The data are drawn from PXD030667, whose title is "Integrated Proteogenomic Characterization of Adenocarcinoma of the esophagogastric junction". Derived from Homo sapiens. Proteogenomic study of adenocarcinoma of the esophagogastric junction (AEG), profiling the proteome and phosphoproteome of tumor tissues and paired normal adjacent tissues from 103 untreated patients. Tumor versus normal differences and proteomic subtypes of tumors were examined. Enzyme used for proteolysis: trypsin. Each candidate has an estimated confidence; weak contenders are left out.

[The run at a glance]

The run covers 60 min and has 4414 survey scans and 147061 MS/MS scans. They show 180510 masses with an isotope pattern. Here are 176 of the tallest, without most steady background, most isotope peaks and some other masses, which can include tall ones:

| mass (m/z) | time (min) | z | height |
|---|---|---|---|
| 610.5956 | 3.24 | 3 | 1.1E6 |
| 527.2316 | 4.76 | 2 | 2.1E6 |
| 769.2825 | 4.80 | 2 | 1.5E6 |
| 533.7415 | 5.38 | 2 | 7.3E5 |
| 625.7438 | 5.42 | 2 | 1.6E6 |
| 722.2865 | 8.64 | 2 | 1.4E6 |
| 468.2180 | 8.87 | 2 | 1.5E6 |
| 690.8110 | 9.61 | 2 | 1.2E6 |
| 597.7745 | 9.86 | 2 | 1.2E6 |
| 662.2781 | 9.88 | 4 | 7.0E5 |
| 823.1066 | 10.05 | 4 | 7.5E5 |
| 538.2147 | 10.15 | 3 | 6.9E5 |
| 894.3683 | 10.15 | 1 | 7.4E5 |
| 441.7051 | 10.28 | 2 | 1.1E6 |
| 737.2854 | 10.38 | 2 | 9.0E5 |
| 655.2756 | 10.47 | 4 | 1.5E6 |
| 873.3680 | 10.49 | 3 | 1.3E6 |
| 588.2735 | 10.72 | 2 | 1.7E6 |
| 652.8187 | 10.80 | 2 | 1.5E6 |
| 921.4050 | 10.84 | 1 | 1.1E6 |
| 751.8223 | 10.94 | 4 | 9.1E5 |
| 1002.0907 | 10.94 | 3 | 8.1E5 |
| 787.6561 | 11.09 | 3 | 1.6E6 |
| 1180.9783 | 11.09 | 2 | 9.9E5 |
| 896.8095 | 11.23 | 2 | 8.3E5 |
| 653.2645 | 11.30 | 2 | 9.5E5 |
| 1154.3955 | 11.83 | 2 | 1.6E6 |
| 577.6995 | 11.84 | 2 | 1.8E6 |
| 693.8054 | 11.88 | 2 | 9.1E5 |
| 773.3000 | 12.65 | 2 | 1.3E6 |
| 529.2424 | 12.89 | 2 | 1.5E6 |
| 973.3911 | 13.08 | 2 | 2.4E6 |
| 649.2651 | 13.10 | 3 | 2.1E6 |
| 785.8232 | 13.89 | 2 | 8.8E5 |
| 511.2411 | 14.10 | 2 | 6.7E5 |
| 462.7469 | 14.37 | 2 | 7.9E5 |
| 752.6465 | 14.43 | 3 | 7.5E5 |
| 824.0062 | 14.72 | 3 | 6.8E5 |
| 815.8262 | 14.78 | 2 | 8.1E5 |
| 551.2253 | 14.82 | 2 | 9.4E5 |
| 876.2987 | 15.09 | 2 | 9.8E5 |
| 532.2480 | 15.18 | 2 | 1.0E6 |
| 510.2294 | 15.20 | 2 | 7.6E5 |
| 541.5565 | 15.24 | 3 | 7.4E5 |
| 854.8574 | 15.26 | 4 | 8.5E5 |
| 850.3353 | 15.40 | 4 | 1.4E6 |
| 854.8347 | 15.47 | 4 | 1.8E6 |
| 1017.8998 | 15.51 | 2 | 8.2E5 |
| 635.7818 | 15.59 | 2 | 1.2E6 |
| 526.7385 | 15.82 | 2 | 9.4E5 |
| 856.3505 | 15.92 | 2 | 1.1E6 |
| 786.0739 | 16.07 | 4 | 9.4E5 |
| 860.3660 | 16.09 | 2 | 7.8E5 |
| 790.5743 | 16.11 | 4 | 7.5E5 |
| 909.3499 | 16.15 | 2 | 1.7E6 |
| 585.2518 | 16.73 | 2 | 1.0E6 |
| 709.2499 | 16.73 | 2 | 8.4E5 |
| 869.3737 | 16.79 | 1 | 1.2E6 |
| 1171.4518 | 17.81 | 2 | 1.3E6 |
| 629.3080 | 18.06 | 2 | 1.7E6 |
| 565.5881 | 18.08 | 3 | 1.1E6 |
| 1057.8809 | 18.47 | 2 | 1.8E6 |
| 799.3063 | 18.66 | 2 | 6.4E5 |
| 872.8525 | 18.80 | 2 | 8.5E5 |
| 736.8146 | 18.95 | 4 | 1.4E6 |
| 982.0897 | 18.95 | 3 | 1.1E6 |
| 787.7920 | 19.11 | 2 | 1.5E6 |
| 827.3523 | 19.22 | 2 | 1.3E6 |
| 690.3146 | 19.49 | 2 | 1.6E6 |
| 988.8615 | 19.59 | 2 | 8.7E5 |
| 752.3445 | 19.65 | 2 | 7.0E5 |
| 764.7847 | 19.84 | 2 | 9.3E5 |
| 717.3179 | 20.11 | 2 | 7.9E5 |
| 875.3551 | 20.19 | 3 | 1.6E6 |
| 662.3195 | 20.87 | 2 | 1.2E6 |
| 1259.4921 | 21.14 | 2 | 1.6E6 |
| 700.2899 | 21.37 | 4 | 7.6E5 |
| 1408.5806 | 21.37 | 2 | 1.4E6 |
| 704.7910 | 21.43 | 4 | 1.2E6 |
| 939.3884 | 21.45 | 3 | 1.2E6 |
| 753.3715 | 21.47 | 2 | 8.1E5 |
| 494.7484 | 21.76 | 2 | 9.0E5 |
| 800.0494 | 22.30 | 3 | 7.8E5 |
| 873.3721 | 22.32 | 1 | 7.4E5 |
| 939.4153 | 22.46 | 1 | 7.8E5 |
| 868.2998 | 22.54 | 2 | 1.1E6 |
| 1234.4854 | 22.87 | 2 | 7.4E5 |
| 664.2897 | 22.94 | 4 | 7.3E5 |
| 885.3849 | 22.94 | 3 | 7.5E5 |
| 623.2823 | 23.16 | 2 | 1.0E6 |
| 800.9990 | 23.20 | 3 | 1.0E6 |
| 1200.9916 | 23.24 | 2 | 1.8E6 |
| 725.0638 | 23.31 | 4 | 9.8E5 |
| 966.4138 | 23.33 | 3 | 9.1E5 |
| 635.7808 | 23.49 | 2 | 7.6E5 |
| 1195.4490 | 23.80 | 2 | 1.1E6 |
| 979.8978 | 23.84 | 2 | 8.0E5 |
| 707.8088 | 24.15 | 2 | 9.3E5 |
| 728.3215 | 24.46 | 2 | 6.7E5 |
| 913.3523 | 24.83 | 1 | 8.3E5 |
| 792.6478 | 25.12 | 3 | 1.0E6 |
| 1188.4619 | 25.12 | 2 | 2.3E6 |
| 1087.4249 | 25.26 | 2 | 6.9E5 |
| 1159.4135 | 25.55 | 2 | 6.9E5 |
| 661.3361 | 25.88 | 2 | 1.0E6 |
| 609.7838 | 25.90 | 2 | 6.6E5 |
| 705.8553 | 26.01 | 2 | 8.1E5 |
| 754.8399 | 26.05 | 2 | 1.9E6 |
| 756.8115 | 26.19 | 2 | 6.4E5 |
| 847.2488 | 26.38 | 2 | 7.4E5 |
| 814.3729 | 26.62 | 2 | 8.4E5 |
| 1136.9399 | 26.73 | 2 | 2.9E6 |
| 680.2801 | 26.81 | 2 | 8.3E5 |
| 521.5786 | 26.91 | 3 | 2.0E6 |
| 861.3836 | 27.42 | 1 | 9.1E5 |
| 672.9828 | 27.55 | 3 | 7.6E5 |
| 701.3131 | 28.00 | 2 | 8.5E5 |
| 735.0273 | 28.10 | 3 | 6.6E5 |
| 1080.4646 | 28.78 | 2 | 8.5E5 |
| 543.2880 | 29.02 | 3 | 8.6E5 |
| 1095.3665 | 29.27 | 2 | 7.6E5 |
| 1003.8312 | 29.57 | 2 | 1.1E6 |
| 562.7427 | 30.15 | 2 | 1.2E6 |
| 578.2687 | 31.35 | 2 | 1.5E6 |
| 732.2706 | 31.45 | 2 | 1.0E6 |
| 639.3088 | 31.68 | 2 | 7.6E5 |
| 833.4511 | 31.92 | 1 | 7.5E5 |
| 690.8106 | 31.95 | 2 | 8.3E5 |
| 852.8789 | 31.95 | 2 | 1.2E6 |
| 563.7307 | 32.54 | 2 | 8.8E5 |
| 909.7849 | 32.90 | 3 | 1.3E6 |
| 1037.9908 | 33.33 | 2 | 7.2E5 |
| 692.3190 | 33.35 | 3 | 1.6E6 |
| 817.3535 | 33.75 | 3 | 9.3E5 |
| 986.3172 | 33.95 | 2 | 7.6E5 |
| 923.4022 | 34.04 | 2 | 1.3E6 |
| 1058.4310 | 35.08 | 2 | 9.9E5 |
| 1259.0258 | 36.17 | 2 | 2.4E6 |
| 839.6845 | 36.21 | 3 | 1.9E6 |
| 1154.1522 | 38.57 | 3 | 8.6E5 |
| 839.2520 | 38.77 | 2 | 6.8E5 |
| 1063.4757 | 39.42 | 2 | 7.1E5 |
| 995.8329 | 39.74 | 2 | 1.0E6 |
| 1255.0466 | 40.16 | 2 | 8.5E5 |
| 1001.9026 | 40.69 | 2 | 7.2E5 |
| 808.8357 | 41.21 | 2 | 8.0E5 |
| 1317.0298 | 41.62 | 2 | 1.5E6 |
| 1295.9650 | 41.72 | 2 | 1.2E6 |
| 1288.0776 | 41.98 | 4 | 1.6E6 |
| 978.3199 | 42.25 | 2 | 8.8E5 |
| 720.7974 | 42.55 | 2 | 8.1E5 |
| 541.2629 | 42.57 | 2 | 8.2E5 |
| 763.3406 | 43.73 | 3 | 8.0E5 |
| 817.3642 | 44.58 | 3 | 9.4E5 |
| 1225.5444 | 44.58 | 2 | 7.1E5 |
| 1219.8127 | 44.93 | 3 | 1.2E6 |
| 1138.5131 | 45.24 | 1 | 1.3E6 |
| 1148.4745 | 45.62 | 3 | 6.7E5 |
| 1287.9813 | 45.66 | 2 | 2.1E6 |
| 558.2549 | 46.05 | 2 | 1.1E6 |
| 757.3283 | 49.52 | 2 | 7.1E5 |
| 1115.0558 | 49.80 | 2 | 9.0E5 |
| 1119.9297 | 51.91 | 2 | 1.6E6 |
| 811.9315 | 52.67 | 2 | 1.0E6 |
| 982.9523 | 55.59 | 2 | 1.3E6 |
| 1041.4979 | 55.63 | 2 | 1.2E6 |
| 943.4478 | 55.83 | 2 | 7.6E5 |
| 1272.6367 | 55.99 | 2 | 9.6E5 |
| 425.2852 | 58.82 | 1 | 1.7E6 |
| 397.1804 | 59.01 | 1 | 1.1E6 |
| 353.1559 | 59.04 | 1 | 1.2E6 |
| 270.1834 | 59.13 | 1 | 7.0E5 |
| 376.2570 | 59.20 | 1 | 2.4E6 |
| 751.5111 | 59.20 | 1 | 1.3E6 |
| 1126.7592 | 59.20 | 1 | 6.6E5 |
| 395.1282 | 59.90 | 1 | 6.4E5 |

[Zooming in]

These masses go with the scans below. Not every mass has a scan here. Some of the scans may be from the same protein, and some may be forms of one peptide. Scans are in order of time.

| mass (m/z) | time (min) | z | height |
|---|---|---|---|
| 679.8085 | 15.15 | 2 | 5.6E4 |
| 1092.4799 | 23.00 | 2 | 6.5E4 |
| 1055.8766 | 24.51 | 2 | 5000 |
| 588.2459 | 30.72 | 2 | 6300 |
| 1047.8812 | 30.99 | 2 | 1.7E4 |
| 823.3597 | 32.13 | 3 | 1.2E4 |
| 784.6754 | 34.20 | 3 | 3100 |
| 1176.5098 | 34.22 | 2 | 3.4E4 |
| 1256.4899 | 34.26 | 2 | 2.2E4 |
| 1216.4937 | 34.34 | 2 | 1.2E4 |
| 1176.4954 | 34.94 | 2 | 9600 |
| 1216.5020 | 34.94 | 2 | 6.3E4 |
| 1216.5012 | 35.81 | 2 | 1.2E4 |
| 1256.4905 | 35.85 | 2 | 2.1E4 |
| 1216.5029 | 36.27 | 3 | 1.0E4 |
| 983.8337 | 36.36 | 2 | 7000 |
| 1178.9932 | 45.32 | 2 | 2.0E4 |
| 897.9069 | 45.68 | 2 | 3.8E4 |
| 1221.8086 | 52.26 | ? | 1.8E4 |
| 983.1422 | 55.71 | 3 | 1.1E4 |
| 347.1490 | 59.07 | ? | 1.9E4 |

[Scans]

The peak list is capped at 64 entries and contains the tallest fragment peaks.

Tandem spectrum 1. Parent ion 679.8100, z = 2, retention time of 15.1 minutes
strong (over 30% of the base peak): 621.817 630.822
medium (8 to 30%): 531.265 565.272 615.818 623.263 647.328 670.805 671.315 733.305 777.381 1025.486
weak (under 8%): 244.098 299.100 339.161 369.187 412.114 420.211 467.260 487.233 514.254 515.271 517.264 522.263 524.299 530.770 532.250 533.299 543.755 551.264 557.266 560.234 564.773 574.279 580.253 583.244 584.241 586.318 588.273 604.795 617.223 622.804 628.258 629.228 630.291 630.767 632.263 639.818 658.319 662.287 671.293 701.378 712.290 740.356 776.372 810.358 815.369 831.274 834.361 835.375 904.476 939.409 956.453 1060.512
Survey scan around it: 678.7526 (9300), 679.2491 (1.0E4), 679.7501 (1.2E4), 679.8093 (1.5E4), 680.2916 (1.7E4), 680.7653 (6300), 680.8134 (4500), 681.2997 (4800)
Peak labels: y4 at 420.211, b10-H3PO4++ at 514.254, y5-H2O at 515.271, y10-H3PO4++ at 530.770, y5 at 533.299, y11-H3PO4++ at 574.279, b5 at 583.244, y11++ at 623.263, parent-H3PO4++ at 630.822, y6 at 647.328, parent-H2O++ at 670.805, parent-NH3++ at 671.293, b6 at 712.290, y7 at 776.372, y8 at 904.476, b8 at 939.409, b9-H3PO4 at 956.453, y10-H3PO4 at 1060.512
Putative peptide: LSS(ph)SKENLDASK (uncertain) / LSSS(ph)KENLDASK (uncertain) / LS(ph)SSKENLDASK (outside chance)
Too few site-determining ions to place the modification firmly.
From: Ubiquitin carboxyl-terminal hydrolase 32 (USP32, Q8NFA0)

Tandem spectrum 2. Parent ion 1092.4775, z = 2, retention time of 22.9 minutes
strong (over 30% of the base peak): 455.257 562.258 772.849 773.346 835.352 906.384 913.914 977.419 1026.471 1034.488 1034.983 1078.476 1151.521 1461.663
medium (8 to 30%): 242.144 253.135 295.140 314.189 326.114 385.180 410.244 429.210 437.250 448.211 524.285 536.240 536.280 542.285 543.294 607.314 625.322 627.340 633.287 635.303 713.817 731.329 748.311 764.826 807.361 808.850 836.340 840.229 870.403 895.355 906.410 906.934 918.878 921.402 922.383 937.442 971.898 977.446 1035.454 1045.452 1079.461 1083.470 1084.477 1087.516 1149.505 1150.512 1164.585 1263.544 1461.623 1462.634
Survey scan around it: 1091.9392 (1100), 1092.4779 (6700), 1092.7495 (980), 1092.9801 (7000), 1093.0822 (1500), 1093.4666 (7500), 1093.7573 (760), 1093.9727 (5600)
Peak labels: b2 at 242.144, b5-H2O at 437.250, y4 at 448.211, b5 at 455.257, b6-H2O at 524.285, b6 at 542.285, y5 at 562.258, b7-H3PO4 at 625.322, y6 at 633.287, y15++ at 731.329, y7 at 748.311, y16-H3PO4++ at 772.849, y16-H3PO4++ M+1 at 773.346, y8 at 835.352, y9 at 906.384, b9 at 921.402, y20++ at 971.898, y10 at 977.419, b10 at 1035.454, y11 at 1078.476, parent-H2O++ at 1083.470, y12 at 1149.505, y13 at 1263.544, y15 at 1461.663
Putative peptide: IQAAAST(ph)PTNATAASDANTGDR (probable)
From: Glycogen synthase kinase-3 beta (GSK3B, P49841)

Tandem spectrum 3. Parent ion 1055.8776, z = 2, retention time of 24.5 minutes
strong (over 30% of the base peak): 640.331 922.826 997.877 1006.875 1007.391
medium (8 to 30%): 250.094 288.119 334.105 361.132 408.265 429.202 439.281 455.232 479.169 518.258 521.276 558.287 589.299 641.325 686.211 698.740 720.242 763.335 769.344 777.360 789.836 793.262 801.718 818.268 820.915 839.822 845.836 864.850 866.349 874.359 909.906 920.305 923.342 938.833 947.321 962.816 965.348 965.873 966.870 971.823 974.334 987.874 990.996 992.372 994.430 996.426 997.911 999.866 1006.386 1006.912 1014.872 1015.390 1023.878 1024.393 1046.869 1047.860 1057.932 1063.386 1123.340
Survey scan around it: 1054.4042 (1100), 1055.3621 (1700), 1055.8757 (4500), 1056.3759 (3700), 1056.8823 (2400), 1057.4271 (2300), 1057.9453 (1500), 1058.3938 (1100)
Peak labels: b3 at 334.105, y5 at 640.331, parent-H3PO4++ at 1006.875, parent-CH4SO++ at 1023.878, parent-H2O++ at 1046.869
Putative peptide: M(ox)ADTSS(ph)M(ox)DEDFESDYKK (outside chance) / M(ox)ADTS(ph)SM(ox)DEDFESDYKK (outside chance) / M(ox)ADT(ph)SSM(ox)DEDFESDYKK (outside chance)
Too few site-determining ions to place the modification firmly.
From: Ubiquitin carboxyl-terminal hydrolase 32 (USP32, Q8NFA0), if the peptide is right

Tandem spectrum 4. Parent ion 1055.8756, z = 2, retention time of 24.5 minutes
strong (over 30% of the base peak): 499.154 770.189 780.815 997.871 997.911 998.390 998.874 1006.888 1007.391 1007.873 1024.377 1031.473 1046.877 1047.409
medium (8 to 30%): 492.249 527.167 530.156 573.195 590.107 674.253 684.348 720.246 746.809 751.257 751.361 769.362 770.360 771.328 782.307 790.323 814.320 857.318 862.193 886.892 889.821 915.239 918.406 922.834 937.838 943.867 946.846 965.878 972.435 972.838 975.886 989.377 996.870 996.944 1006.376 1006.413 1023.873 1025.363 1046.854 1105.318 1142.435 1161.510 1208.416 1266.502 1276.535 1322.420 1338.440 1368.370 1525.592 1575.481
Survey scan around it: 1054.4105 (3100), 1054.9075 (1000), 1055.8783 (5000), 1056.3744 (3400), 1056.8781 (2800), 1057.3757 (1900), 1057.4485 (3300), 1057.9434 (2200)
Peak labels: y6-H2O at 751.361, y6 at 769.362, y15-H2O++ at 937.838, y15++ at 946.846, parent-H3PO4++ at 1006.888, parent-H3PO4++ M+1 at 1007.391, parent-CH4SO++ at 1023.873, parent-CH4SO++ M+1 at 1024.377, y8 at 1031.473, parent-H2O++ at 1046.877, b14-H3PO4 at 1575.481
Putative peptide: M(ox)ADTSS(ph)M(ox)DEDFESDYKK (outside chance) / M(ox)ADT(ph)SSM(ox)DEDFESDYKK (outside chance) / M(ox)ADTS(ph)SM(ox)DEDFESDYKK (outside chance)
Too few site-determining ions to place the modification firmly.
From: Ubiquitin carboxyl-terminal hydrolase 32 (USP32, Q8NFA0)

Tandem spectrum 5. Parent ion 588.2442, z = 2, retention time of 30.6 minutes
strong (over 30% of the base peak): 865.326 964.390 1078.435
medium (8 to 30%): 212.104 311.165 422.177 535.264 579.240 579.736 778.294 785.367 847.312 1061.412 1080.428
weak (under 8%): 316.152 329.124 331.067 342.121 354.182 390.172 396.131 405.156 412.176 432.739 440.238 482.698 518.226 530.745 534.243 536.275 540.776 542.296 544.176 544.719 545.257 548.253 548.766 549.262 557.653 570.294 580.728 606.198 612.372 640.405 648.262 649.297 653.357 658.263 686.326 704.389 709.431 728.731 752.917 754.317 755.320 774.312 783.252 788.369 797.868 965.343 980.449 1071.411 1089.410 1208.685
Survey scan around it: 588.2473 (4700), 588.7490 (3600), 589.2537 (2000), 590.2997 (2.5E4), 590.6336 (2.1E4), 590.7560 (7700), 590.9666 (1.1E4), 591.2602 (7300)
Peak labels: b2 at 212.104, internal-SY(ph) at 331.067, y3-NH3 at 405.156, y3 at 422.177, y7++ at 482.698, y4 at 535.264, internal-NVSY(ph) at 544.176, parent-H2O++ at 579.240, parent-NH3++ at 579.736, b6 at 754.317, y5 at 778.294, y6-H2O at 847.312, y6 at 865.326, y7 at 964.390, y8-NH3 at 1061.412, y8 at 1078.435
Putative peptide: PNVSY(ph)IC(cam)SR (secure)
From: Glycogen synthase kinase-3 beta (GSK3B, P49841) (or a close relative)

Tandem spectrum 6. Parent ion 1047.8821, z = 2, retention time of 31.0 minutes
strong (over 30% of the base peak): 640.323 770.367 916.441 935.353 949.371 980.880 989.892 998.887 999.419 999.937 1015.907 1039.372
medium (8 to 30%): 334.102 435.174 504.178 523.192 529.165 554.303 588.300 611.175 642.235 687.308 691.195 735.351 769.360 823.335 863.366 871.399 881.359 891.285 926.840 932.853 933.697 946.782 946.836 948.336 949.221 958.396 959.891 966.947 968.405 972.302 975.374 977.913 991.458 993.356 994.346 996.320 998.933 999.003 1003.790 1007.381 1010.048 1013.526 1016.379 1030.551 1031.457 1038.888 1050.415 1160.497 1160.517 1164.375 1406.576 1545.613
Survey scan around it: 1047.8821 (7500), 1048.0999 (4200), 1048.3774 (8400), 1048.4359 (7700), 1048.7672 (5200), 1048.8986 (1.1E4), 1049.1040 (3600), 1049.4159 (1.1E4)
Peak labels: b3 at 334.102, b5-H2O at 504.178, y5 at 640.323, y6 at 769.360, y7 at 916.441, parent-H3PO4++ at 998.887, y8 at 1031.457, parent-H2O++ at 1038.888, parent-NH3++ at 1039.372, y9 at 1160.517, y11 at 1406.576
Putative peptide: M(ox)ADTSS(ph)MDEDFESDYKK (outside chance) / M(ox)ADT(ph)SSMDEDFESDYKK (outside chance) / M(ox)ADTS(ph)SMDEDFESDYKK (outside chance)
Too few site-determining ions to place the modification firmly.
From: Ubiquitin carboxyl-terminal hydrolase 32 (USP32, Q8NFA0)

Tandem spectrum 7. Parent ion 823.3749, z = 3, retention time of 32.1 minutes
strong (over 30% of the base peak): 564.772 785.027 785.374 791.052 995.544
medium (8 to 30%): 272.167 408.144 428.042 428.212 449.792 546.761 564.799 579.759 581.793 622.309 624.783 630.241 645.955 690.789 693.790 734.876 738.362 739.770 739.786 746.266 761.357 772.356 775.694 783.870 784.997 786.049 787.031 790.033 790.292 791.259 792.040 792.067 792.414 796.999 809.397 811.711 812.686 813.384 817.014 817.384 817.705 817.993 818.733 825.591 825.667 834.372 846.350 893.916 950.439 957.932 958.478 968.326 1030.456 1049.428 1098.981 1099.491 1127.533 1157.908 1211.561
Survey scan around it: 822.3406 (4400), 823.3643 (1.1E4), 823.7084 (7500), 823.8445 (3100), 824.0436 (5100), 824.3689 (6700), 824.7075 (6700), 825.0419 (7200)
Peak labels: y2 at 272.167, b11-H3PO4++ at 622.309, b13-H3PO4++ at 734.876, b13++ at 783.870, parent-H2O+++ at 817.384, parent-NH3+++ at 817.705, b8 at 950.439, b19++ at 1098.981, b19++ M+1 at 1099.491, y10 at 1127.533
Putative peptide: DPALC(cam)QHKPLT(ph)PQGDELSEPR (uncertain)
From: Ubiquitin carboxyl-terminal hydrolase 32 (USP32, Q8NFA0), if the peptide is right

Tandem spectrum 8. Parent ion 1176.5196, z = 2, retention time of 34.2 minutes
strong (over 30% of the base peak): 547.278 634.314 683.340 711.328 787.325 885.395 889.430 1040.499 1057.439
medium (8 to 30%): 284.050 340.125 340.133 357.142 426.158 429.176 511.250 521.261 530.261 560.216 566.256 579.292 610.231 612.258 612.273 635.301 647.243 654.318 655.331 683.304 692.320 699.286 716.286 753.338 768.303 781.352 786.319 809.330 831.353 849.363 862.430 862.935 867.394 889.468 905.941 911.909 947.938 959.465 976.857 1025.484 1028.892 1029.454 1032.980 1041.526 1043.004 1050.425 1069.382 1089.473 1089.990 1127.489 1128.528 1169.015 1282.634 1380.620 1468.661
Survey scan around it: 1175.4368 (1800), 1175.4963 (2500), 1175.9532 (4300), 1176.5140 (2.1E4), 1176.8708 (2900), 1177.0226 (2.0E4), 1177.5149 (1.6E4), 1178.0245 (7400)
Peak labels: b5-H2O at 426.158, y5-NH3 at 530.261, y5 at 547.278, b7-H2O at 610.231, y6 at 634.314, b9-H2O at 768.303, b9 at 786.319, y18-H3PO4++ at 862.430, y18-H3PO4++ M+1 at 862.935, b10-H2O at 867.394, b10 at 885.395, y9 at 889.430, y19-H3PO4++ at 905.941, y22-H3PO4++ at 1040.499, y22++ at 1089.473, y13-H3PO4 at 1282.634, y13 at 1380.620
Putative peptide: SSPGDSPSAVSPNLS(ph)PSASPTSSR (probable)
From: Inositol 1,4,5-triphosphate receptor associated 1 (IRAG1, Q9Y6F6)

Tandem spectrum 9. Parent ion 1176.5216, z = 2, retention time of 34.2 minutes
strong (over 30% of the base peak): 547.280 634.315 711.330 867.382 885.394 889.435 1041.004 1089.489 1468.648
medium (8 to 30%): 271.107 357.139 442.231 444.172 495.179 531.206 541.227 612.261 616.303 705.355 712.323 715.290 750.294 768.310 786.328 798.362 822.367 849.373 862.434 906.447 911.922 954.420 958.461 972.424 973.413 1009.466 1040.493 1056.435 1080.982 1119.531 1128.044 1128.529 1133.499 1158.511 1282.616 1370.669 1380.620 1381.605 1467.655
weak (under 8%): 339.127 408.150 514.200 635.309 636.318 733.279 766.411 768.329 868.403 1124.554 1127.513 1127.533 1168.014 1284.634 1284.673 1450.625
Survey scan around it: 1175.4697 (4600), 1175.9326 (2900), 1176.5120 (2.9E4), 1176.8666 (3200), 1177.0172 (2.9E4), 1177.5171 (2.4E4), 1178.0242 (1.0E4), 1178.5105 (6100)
The same precursor as scan 8 and at about the same time. The peaks in common include that scan's b9, b10, y5, y6, y9, y13 and y22++.
Peak labels: internal-SPGD at 357.139, internal-PSAVS at 442.231, b5 at 444.172, b6 at 531.206, internal-PGDSPS at 541.227, y5 at 547.280, y6-H2O at 616.303, y6 at 634.315, y7 at 705.355, b8 at 715.290, b9-H2O at 768.310, b9 at 786.328, y18-H3PO4++ at 862.434, b10-H2O at 867.382, b10 at 885.394, y9 at 889.435, b11-H2O at 954.420, y10-H3PO4 at 958.461, b11 at 972.424, y22-H3PO4++ at 1040.493, y22-H3PO4++ M+1 at 1041.004, y10 at 1056.435, y22-NH3++ at 1080.982, y22++ at 1089.489, parent-H3PO4++ at 1127.533, parent-H3PO4++ M+1 at 1128.044, parent-NH3++ at 1168.014, y13 at 1380.620, y14-NH3 at 1450.625, y14 at 1467.655, y14 M+1 at 1468.648
Putative peptide: SSPGDSPSAVSPNLS(ph)PSASPTSSR (secure)
From: Inositol 1,4,5-triphosphate receptor associated 1 (IRAG1, Q9Y6F6)

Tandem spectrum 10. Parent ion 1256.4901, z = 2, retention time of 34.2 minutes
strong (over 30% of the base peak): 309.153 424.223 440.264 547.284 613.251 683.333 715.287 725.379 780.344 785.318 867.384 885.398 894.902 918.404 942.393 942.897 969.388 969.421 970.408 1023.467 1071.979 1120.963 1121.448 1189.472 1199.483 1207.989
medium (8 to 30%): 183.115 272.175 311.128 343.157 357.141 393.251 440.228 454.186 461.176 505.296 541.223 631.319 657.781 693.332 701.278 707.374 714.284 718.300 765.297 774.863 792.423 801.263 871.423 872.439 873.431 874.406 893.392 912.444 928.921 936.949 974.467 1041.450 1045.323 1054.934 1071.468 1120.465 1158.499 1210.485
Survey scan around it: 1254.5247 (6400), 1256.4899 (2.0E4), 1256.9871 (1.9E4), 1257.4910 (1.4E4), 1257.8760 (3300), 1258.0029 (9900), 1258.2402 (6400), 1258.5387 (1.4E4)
Relative to scan 9, the neutral mass is about 159.94 Da heavier. The peaks in common include scan 9's b8, b10 and y5.
Peak labels: internal-SPGD at 357.141, internal-PGDSPS at 541.223, y5 at 547.284, y6 at 714.284, b8 at 715.287, y14-H3PO4++ at 765.297, y7 at 785.318, b10-H2O at 867.384, y9-H3PO4 at 871.423, b10 at 885.398, y18-H3PO4++ at 942.393, y18-H3PO4++ M+1 at 942.897, y9 at 969.388, y22-H3PO4++ at 1120.465, y22-H3PO4++ M+1 at 1120.963
Putative peptide: SSPGDSPSAVS(ph)PNLS(ph)PSAS(ph)PTSSR (favoured)
From: Inositol 1,4,5-triphosphate receptor associated 1 (IRAG1, Q9Y6F6), if the peptide is right

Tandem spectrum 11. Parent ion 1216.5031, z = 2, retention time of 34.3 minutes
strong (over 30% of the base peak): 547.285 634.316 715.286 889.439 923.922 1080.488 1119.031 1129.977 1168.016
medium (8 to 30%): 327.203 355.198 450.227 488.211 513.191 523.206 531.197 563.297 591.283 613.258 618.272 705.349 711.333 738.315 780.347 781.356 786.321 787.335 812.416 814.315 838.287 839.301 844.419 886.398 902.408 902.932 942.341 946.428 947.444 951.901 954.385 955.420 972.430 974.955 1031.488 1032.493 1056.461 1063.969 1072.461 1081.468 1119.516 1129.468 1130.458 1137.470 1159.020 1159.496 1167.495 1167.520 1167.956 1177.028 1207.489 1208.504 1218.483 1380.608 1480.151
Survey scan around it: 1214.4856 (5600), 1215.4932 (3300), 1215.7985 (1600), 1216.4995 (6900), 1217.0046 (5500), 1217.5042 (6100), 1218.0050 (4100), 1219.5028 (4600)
Compared with scan 9, the neutral mass is about 79.96 Da heavier. Shared peaks include that scan's b6, b8, b9, y5, y6, y7, y9 and y13. Moved by the same mass, divided by the ion's charge: scan 9's y22++ to 1129.468.
Peak labels: internal-PSAV at 355.198, y4 at 450.227, b6-H2O at 513.191, b6 at 531.197, y5 at 547.285, y6 at 634.316, y7 at 705.349, b8 at 715.286, b9 at 786.321, y9 at 889.439, y18-H3PO4++ at 902.408, y22-H3PO4++ at 1080.488, y22++ at 1129.468, parent-H3PO4++ at 1167.520, parent-H2O++ at 1207.489, y13 at 1380.608
Putative peptide: SSPGDSPSAVS(ph)PNLS(ph)PSASPTSSR (probable)
From: Inositol 1,4,5-triphosphate receptor associated 1 (IRAG1, Q9Y6F6)

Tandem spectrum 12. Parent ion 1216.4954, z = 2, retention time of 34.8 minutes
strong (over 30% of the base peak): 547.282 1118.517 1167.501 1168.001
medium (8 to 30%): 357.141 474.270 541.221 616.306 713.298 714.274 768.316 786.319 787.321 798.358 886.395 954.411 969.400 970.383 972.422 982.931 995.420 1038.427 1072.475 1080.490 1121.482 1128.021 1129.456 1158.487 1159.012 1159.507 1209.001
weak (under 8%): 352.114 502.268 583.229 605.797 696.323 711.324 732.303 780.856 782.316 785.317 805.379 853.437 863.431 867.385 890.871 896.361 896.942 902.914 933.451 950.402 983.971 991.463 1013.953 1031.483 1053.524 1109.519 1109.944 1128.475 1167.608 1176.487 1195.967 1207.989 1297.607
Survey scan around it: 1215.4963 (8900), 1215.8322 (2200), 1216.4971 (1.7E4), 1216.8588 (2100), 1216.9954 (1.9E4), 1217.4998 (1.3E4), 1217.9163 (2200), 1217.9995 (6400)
The same precursor as scan 11. A modification may sit on another residue here, which would move the fragments between the two sites. Shared peaks include scan 11's b9, y5 and y22++.
Peak labels: internal-SPGD at 357.141, internal-PGDSPS at 541.221, y5 at 547.282, y6-H3PO4 at 616.306, y6 at 714.274, b9-H2O at 768.316, y7 at 785.317, b9 at 786.319, b10-H2O at 867.385, b11-H2O at 954.411, y9 at 969.400, b11 at 972.422, y10-H3PO4 at 1038.427, y22-H3PO4++ at 1080.490, y22++ at 1129.456, parent-H3PO4++ at 1167.501, parent-H3PO4++ M+1 at 1168.001, parent-NH3++ at 1207.989
Putative peptide: SSPGDSPSAVSPNLS(ph)PSAS(ph)PTSSR (probable)
From: Inositol 1,4,5-triphosphate receptor associated 1 (IRAG1, Q9Y6F6)

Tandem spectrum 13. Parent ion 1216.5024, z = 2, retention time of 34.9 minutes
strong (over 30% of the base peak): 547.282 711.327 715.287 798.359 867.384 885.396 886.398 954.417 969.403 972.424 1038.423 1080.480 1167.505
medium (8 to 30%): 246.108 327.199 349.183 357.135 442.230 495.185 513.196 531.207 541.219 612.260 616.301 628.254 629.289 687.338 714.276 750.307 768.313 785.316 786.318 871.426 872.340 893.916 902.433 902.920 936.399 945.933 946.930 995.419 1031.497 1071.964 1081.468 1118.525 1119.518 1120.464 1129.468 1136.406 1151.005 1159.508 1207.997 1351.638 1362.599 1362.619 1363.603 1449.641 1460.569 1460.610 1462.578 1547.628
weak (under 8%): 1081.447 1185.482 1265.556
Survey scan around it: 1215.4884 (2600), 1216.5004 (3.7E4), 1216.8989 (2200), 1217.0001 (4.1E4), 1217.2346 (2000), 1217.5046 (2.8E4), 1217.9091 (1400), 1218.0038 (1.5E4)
Same precursor as scan 11. A modification may sit on another residue here, which would move the fragments between the two sites. Shared peaks include scan 11's b6, b8, b9, y5 and y22++.
Peak labels: y3 at 349.183, internal-PSAVS at 442.230, b6-H2O at 513.196, b6 at 531.207, internal-PGDSPS at 541.219, y5 at 547.282, y6-H3PO4 at 616.301, b7 at 628.254, y7-H3PO4 at 687.338, y6 at 714.276, b8 at 715.287, b9-H2O at 768.313, y7 at 785.316, b9 at 786.318, b10-H2O at 867.384, y9-H3PO4 at 871.426, y8 at 872.340, b10 at 885.396, b10 M+1 at 886.398, y18-H3PO4++ at 902.433, y19-H3PO4++ at 945.933, b11-H2O at 954.417, y9 at 969.403, b11 at 972.424, y10-H3PO4 at 1038.423, y22-H3PO4++ at 1080.480, y22-H2O++ at 1120.464, y22++ at 1129.468, y10 at 1136.406, parent-H3PO4++ at 1167.505, parent-NH3++ at 1207.997, y12-H3PO4 at 1265.556, y13-H3PO4 at 1362.599, y13-H3PO4 M+1 at 1363.603, y14-H3PO4 at 1449.641, y13 at 1460.569, y14 at 1547.628
Putative peptide: SSPGDSPSAVSPNLS(ph)PSAS(ph)PTSSR (secure)
From: Inositol 1,4,5-triphosphate receptor associated 1 (IRAG1, Q9Y6F6)

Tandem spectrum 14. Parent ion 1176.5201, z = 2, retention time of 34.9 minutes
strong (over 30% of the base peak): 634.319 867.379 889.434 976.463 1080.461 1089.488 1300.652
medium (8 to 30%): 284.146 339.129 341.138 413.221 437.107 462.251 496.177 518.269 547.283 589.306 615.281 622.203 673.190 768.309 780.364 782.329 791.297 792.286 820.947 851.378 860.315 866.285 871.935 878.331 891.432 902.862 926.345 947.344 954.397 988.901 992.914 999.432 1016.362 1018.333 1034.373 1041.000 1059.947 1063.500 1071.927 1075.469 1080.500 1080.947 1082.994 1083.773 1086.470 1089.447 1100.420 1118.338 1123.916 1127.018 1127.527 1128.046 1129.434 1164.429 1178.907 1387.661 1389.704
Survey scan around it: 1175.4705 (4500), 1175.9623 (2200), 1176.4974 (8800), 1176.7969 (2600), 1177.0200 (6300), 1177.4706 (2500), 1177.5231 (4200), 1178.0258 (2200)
Peak labels: internal-PGDS(ph) at 437.107, y5 at 547.283, y6 at 634.319, b9-H3PO4 at 768.309, b9 at 866.285, b10-H3PO4 at 867.379, y9 at 889.434, b10-H2O at 947.344, b11-H3PO4 at 954.397, y10 at 976.463, b11-H2O at 1034.373, y22-H2O++ at 1080.500, y22++ at 1089.488, parent-H3PO4++ at 1127.527, y13 at 1300.652, y14 at 1387.661
Putative peptide: SSPGDS(ph)PSAVSPNLSPSASPTSSR (uncertain) / SSPGDSPS(ph)AVSPNLSPSASPTSSR (outside chance) / S(ph)SPGDSPSAVSPNLSPSASPTSSR (outside chance)
Too few site-determining ions to place the modification firmly.
From: Inositol 1,4,5-triphosphate receptor associated 1 (IRAG1, Q9Y6F6)

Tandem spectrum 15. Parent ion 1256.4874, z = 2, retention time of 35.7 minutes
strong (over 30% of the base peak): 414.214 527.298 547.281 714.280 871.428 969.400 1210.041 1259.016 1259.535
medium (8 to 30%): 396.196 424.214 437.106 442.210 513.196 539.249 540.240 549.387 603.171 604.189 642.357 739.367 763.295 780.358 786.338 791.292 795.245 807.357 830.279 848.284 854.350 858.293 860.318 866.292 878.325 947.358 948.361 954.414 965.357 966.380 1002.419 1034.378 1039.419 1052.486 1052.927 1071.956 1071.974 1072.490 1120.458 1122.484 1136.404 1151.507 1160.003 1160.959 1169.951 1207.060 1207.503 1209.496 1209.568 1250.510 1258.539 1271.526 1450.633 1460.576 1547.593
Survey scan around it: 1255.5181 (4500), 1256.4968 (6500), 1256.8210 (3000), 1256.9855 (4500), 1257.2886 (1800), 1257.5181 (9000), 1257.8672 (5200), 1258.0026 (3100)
Relative to scan 11, the neutral mass is about 79.97 Da heavier. The peaks in common include scan 11's y5. Moved by the same mass: that scan's b8 to 795.245, b9 to 866.292, y6 to 714.280, y9 to 969.400, y13 to 1460.576.
Peak labels: internal-PGDS(ph) at 437.106, b6-H3PO4 at 513.196, y5 at 547.281, y6 at 714.280, b8 at 795.245, b9-H2O at 848.284, b9 at 866.292, y9-H3PO4 at 871.428, b11-H3PO4 at 954.414, b10 at 965.357, y9 at 969.400, b11-H2O at 1034.378, y22-H3PO4++ at 1120.458, y10 at 1136.404, y11-H3PO4 at 1151.507, parent-H3PO4++ at 1207.503, y13 at 1460.576
Putative peptide: SSPGDS(ph)PSAVSPNLS(ph)PSAS(ph)PTSSR (favoured) / SS(ph)PGDSPSAVSPNLS(ph)PSAS(ph)PTSSR (outside chance) / SSPGDSPS(ph)AVSPNLS(ph)PSAS(ph)PTSSR (outside chance)
Too few site-determining ions to place the modification firmly.
From: Inositol 1,4,5-triphosphate receptor associated 1 (IRAG1, Q9Y6F6)

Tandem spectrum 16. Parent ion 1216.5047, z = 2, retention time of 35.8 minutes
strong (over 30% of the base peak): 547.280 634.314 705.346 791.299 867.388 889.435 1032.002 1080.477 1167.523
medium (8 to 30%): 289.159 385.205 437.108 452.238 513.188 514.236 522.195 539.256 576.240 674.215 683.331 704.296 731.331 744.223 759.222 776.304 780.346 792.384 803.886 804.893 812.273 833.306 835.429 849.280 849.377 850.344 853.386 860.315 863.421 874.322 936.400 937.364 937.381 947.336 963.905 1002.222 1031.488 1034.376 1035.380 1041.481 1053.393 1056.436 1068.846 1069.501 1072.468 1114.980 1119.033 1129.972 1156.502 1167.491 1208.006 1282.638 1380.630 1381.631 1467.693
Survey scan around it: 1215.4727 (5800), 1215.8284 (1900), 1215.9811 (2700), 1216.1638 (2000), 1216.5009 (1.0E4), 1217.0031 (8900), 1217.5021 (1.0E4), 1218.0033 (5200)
Same precursor as scan 11. A modification may sit on another residue here, which would move the fragments between the two sites. The peaks in common include that scan's y5, y6, y7, y9 and y13.
Peak labels: internal-PGDS(ph) at 437.108, b6-H3PO4 at 513.188, y5 at 547.280, y6 at 634.314, y7 at 705.346, y8 at 792.384, b10-H3PO4 at 867.388, y9 at 889.435, b10-H2O at 947.336, b11-H2O at 1034.376, y10 at 1056.436, y22-H3PO4++ at 1080.477, parent-H3PO4++ at 1167.523, parent-NH3++ at 1208.006, y13-H3PO4 at 1282.638, y13 at 1380.630, y13 M+1 at 1381.631
Putative peptide: SSPGDS(ph)PSAVSPNLS(ph)PSASPTSSR (uncertain) / SSPGDSPSAVS(ph)PNLS(ph)PSASPTSSR (outside chance) / SSPGDSPS(ph)AVSPNLS(ph)PSASPTSSR (outside chance) / SS(ph)PGDSPSAVSPNLS(ph)PSASPTSSR (outside chance)
Too few site-determining ions to place the modification firmly.
From: Inositol 1,4,5-triphosphate receptor associated 1 (IRAG1, Q9Y6F6)

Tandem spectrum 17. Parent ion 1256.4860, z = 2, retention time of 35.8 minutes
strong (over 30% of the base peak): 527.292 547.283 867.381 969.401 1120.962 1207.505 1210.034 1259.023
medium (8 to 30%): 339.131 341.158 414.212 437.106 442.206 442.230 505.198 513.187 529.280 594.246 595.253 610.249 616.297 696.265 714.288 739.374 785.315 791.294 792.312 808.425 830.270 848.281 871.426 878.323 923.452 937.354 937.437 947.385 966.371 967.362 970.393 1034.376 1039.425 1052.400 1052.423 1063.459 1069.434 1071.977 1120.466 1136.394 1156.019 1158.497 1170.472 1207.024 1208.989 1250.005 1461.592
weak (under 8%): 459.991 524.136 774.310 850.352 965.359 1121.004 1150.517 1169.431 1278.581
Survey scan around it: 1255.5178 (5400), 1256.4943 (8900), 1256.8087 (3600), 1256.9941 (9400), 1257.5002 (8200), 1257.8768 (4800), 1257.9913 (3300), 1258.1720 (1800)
Peak labels: internal-S(ph)PGD at 437.106, internal-PSAVS at 442.230, b6-H3PO4 at 513.187, b5 at 524.136, y5-H2O at 529.280, y5 at 547.283, b7-H3PO4 at 610.249, y6-H3PO4 at 616.297, y6-H2O at 696.265, y6 at 714.288, y14++ at 774.310, y7 at 785.315, b9-H2O at 848.281, y16-H2O++ at 850.352, b10-H3PO4 at 867.381, y9-H3PO4 at 871.426, b10 at 965.359, y9 at 969.401, b11-H2O at 1034.376, b11 at 1052.400, y20++ at 1052.423, y22-H2O++ at 1120.466, y22-NH3++ at 1120.962, y10 at 1136.394, parent-H3PO4++ at 1207.505, b14-H3PO4 at 1278.581
Putative peptide: SS(ph)PGDSPSAVSPNLS(ph)PSAS(ph)PTSSR (outside chance) / SSPGDS(ph)PSAVSPNLS(ph)PSAS(ph)PTSSR (outside chance) / S(ph)SPGDSPSAVSPNLS(ph)PSAS(ph)PTSSR (outside chance)
Too few site-determining ions to place the modification firmly.
From: Inositol 1,4,5-triphosphate receptor associated 1 (IRAG1, Q9Y6F6), if the peptide is right

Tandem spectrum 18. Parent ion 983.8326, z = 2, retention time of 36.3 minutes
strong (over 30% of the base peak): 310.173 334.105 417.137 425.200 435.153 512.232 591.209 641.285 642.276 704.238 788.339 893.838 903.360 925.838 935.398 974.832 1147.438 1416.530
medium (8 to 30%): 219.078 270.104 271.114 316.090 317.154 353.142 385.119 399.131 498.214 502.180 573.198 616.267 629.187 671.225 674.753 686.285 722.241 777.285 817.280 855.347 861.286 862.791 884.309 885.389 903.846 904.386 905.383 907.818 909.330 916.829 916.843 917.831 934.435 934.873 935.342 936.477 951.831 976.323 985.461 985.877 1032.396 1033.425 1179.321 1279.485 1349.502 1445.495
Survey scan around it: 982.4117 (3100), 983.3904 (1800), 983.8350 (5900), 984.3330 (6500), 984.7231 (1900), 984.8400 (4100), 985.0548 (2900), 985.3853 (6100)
Peak labels: b2 at 219.078, y2 at 310.173, b3-H2O at 316.090, b3 at 334.105, b4-H2O at 417.137, y3 at 425.200, b4 at 435.153, y4 at 512.232, b6-H3PO4 at 591.209, y5 at 641.285, b7-H3PO4 at 722.241, y6 at 788.339, y13++ at 817.280, y7 at 903.360, parent-CH4SO++ at 951.831, parent-H2O++ at 974.832, y8 at 1032.396, y9 at 1147.438, b10 at 1179.321, y11 at 1445.495
Putative peptide: M(ox)ADTSS(ph)MDEDFESDYK (uncertain) / M(ox)ADTS(ph)SMDEDFESDYK (uncertain)
Too few site-determining ions to place the modification firmly.
From: Ubiquitin carboxyl-terminal hydrolase 32 (USP32, Q8NFA0)

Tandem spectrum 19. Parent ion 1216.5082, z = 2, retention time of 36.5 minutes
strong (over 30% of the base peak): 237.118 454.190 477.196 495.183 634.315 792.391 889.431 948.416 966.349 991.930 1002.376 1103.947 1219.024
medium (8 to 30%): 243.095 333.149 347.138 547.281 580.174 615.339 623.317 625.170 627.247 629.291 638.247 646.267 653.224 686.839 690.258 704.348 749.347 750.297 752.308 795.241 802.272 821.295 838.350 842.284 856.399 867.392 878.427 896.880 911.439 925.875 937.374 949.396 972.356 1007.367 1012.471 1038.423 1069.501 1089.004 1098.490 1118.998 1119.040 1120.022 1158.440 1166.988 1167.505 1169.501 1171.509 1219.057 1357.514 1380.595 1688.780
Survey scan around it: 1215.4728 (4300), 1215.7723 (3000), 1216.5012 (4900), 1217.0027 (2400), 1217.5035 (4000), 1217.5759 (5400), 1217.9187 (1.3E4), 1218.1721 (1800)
Peak labels: internal-PGDSP at 454.190, y5 at 547.281, y6 at 634.315, y8 at 792.391, b8 at 795.241, b10-H3PO4 at 867.392, y9 at 889.431, y18++ at 911.439, y20++ at 1012.471, y10-H2O at 1038.423, parent-H3PO4++ at 1167.505, y11 at 1169.501, y13 at 1380.595
Putative peptide: S(ph)SPGDSPSAVSPNLS(ph)PSASPTSSR (outside chance) / SSPGDSPSAVS(ph)PNLS(ph)PSASPTSSR (outside chance) / SSPGDS(ph)PSAVSPNLS(ph)PSASPTSSR (outside chance) / SS(ph)PGDSPSAVSPNLS(ph)PSASPTSSR (outside chance)
Too few site-determining ions to place the modification firmly.
From: Inositol 1,4,5-triphosphate receptor associated 1 (IRAG1, Q9Y6F6)

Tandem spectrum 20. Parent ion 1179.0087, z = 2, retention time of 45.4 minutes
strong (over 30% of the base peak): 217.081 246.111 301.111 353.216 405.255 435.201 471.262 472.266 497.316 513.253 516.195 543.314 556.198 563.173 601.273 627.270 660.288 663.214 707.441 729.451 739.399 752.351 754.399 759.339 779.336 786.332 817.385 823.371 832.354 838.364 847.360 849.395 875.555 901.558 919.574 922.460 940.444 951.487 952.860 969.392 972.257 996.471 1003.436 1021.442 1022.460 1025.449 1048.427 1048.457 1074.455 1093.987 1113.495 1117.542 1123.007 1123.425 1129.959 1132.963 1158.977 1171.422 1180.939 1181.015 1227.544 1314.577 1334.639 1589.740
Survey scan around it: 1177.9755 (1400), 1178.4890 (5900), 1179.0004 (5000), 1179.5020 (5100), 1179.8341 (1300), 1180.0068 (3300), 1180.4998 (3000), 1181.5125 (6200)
Peak labels: nothing assigned
Putative peptide: no peptide assigned

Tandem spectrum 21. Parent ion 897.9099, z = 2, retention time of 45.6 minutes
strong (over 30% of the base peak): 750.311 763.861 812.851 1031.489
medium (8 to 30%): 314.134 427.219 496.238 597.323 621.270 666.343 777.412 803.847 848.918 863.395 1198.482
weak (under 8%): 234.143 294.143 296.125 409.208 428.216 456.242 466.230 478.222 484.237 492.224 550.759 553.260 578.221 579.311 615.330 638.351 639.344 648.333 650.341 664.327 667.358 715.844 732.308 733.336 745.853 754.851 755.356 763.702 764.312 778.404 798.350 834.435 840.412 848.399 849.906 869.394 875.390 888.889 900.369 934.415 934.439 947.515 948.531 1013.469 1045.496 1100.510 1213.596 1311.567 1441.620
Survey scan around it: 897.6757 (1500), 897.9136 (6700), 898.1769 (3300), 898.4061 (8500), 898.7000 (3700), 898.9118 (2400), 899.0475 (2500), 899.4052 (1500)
Peak labels: y2 at 234.143, internal-PSE-H2O at 296.125, internal-PSE at 314.134, internal-LPSE at 427.219, a5 at 456.242, b5-H2O at 466.230, b5 at 484.237, y4 at 492.224, y10-H3PO4++ at 550.759, b6-H2O at 579.311, b6 at 597.323, y5 at 621.270, b7-H3PO4 at 666.343, y6-H2O at 732.308, y6 at 750.311, y14-H3PO4++ at 763.861, b7 at 764.312, y14-H2O++ at 803.847, y14++ at 812.851, b9-H3PO4 at 834.435, parent-H3PO4++ at 848.918, y7 at 863.395, y15++ at 869.394, parent-H2O++ at 888.889, y8 at 934.439, b10-H3PO4 at 947.515, y9-H2O at 1013.469, y9 at 1031.489, b10 at 1045.496, y10-H3PO4 at 1100.510, y10 at 1198.482, y11-H3PO4 at 1213.596, y11 at 1311.567
Putative peptide: GLPSELS(ph)PAIEEEESK (secure)
From: Inositol 1,4,5-triphosphate receptor associated 1 (IRAG1, Q9Y6F6)

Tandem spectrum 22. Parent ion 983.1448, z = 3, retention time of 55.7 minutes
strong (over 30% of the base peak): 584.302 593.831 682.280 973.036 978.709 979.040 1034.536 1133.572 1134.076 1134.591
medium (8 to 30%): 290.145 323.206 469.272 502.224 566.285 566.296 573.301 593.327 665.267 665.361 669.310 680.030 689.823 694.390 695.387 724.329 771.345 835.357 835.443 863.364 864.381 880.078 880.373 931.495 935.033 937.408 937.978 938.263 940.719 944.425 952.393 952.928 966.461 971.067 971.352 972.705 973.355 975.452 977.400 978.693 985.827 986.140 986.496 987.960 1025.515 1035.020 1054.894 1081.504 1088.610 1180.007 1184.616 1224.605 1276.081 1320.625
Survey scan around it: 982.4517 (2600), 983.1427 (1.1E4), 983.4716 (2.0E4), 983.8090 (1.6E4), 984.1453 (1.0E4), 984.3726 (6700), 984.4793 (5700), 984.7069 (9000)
Peak labels: y4 at 469.272, b6-H3PO4 at 584.302, y12++ at 593.327, b6-NH3 at 665.267, y14++ at 665.361, b6 at 682.280, y7 at 694.390, b8-NH3 at 863.364, b8 at 880.373, y21-H2O++ at 1025.515, y21++ at 1034.536, y11 at 1088.610, y23++ at 1133.572, y23++ M+1 at 1134.076
Putative peptide: S(ph)NSLTVPTPPGLDVC(cam)SGPPSPLPGAPPQK (uncertain) / SNSLT(ph)VPTPPGLDVC(cam)SGPPSPLPGAPPQK (outside chance) / SNS(ph)LTVPTPPGLDVC(cam)SGPPSPLPGAPPQK (outside chance)
Too few site-determining ions to place the modification firmly.
From: a variant or close relative of Inositol 1,4,5-triphosphate receptor associated 1 (IRAG1, Q9Y6F6)

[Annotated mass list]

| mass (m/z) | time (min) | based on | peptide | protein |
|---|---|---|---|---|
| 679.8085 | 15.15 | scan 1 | LSS(ph)SKENLDASK (site uncertain) | USP32 |
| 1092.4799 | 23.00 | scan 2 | IQAAAST(ph)PTNATAASDANTGDR | GSK3B |
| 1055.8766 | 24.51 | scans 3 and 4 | M(ox)ADTSS(ph)M(ox)DEDFESDYKK (site uncertain) | USP32 |
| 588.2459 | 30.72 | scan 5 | PNVSY(ph)IC(cam)SR | GSK3B (or a close relative) |
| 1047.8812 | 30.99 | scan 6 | M(ox)ADTSS(ph)MDEDFESDYKK (site uncertain) | USP32 |
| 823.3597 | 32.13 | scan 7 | DPALC(cam)QHKPLT(ph)PQGDELSEPR (uncertain) | USP32, if the peptide is right |
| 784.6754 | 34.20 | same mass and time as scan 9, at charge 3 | SSPGDSPSAVSPNLS(ph)PSASPTSSR | IRAG1 |
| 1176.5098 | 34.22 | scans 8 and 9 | SSPGDSPSAVSPNLS(ph)PSASPTSSR | IRAG1 |
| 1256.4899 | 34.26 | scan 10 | SSPGDSPSAVS(ph)PNLS(ph)PSAS(ph)PTSSR (uncertain) | IRAG1, if the peptide is right |
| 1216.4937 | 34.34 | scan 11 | SSPGDSPSAVS(ph)PNLS(ph)PSASPTSSR | IRAG1 |
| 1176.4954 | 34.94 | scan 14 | SSPGDS(ph)PSAVSPNLSPSASPTSSR (site uncertain) | IRAG1 |
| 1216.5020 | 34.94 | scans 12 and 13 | SSPGDSPSAVSPNLS(ph)PSAS(ph)PTSSR | IRAG1 |
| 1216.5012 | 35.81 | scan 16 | SSPGDS(ph)PSAVSPNLS(ph)PSASPTSSR (site uncertain) | IRAG1 |
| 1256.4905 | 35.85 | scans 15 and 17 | SSPGDS(ph)PSAVSPNLS(ph)PSAS(ph)PTSSR (site uncertain) | IRAG1 |
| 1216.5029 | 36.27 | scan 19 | S(ph)SPGDSPSAVSPNLS(ph)PSASPTSSR (site uncertain) | IRAG1 |
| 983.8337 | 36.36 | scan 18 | M(ox)ADTSS(ph)MDEDFESDYK (site uncertain) | USP32 |
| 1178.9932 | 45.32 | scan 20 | not assigned | - |
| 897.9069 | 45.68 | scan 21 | GLPSELS(ph)PAIEEEESK | IRAG1 |
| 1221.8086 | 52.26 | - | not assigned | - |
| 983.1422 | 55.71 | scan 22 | S(ph)NSLTVPTPPGLDVC(cam)SGPPSPLPGAPPQK (site uncertain) | a variant or close relative of IRAG1 |
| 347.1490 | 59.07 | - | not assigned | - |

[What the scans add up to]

- Scans 1, 4, 6 and 18: 3 peptides of Ubiquitin carboxyl-terminal hydrolase 32 (USP32, Q8NFA0). These scans cover residues 1420-1431 and 1583-1599 of its 1604 residues. Scans 3 and 7 may belong here too.
- Scans 2 and 5: 2 peptides of Glycogen synthase kinase-3 beta (GSK3B, P49841). These scans cover residues 212-220 and 384-405 of its 420 residues. 1 of the peptides could also come from a close relative.
- Scans 8, 9, 11, 12, 13, 14, 15, 16, 19, 21 and 22: 3 peptides of Inositol 1,4,5-triphosphate receptor associated 1 (IRAG1, Q9Y6F6) or of its close relatives. Scans 10 and 17 may belong here too.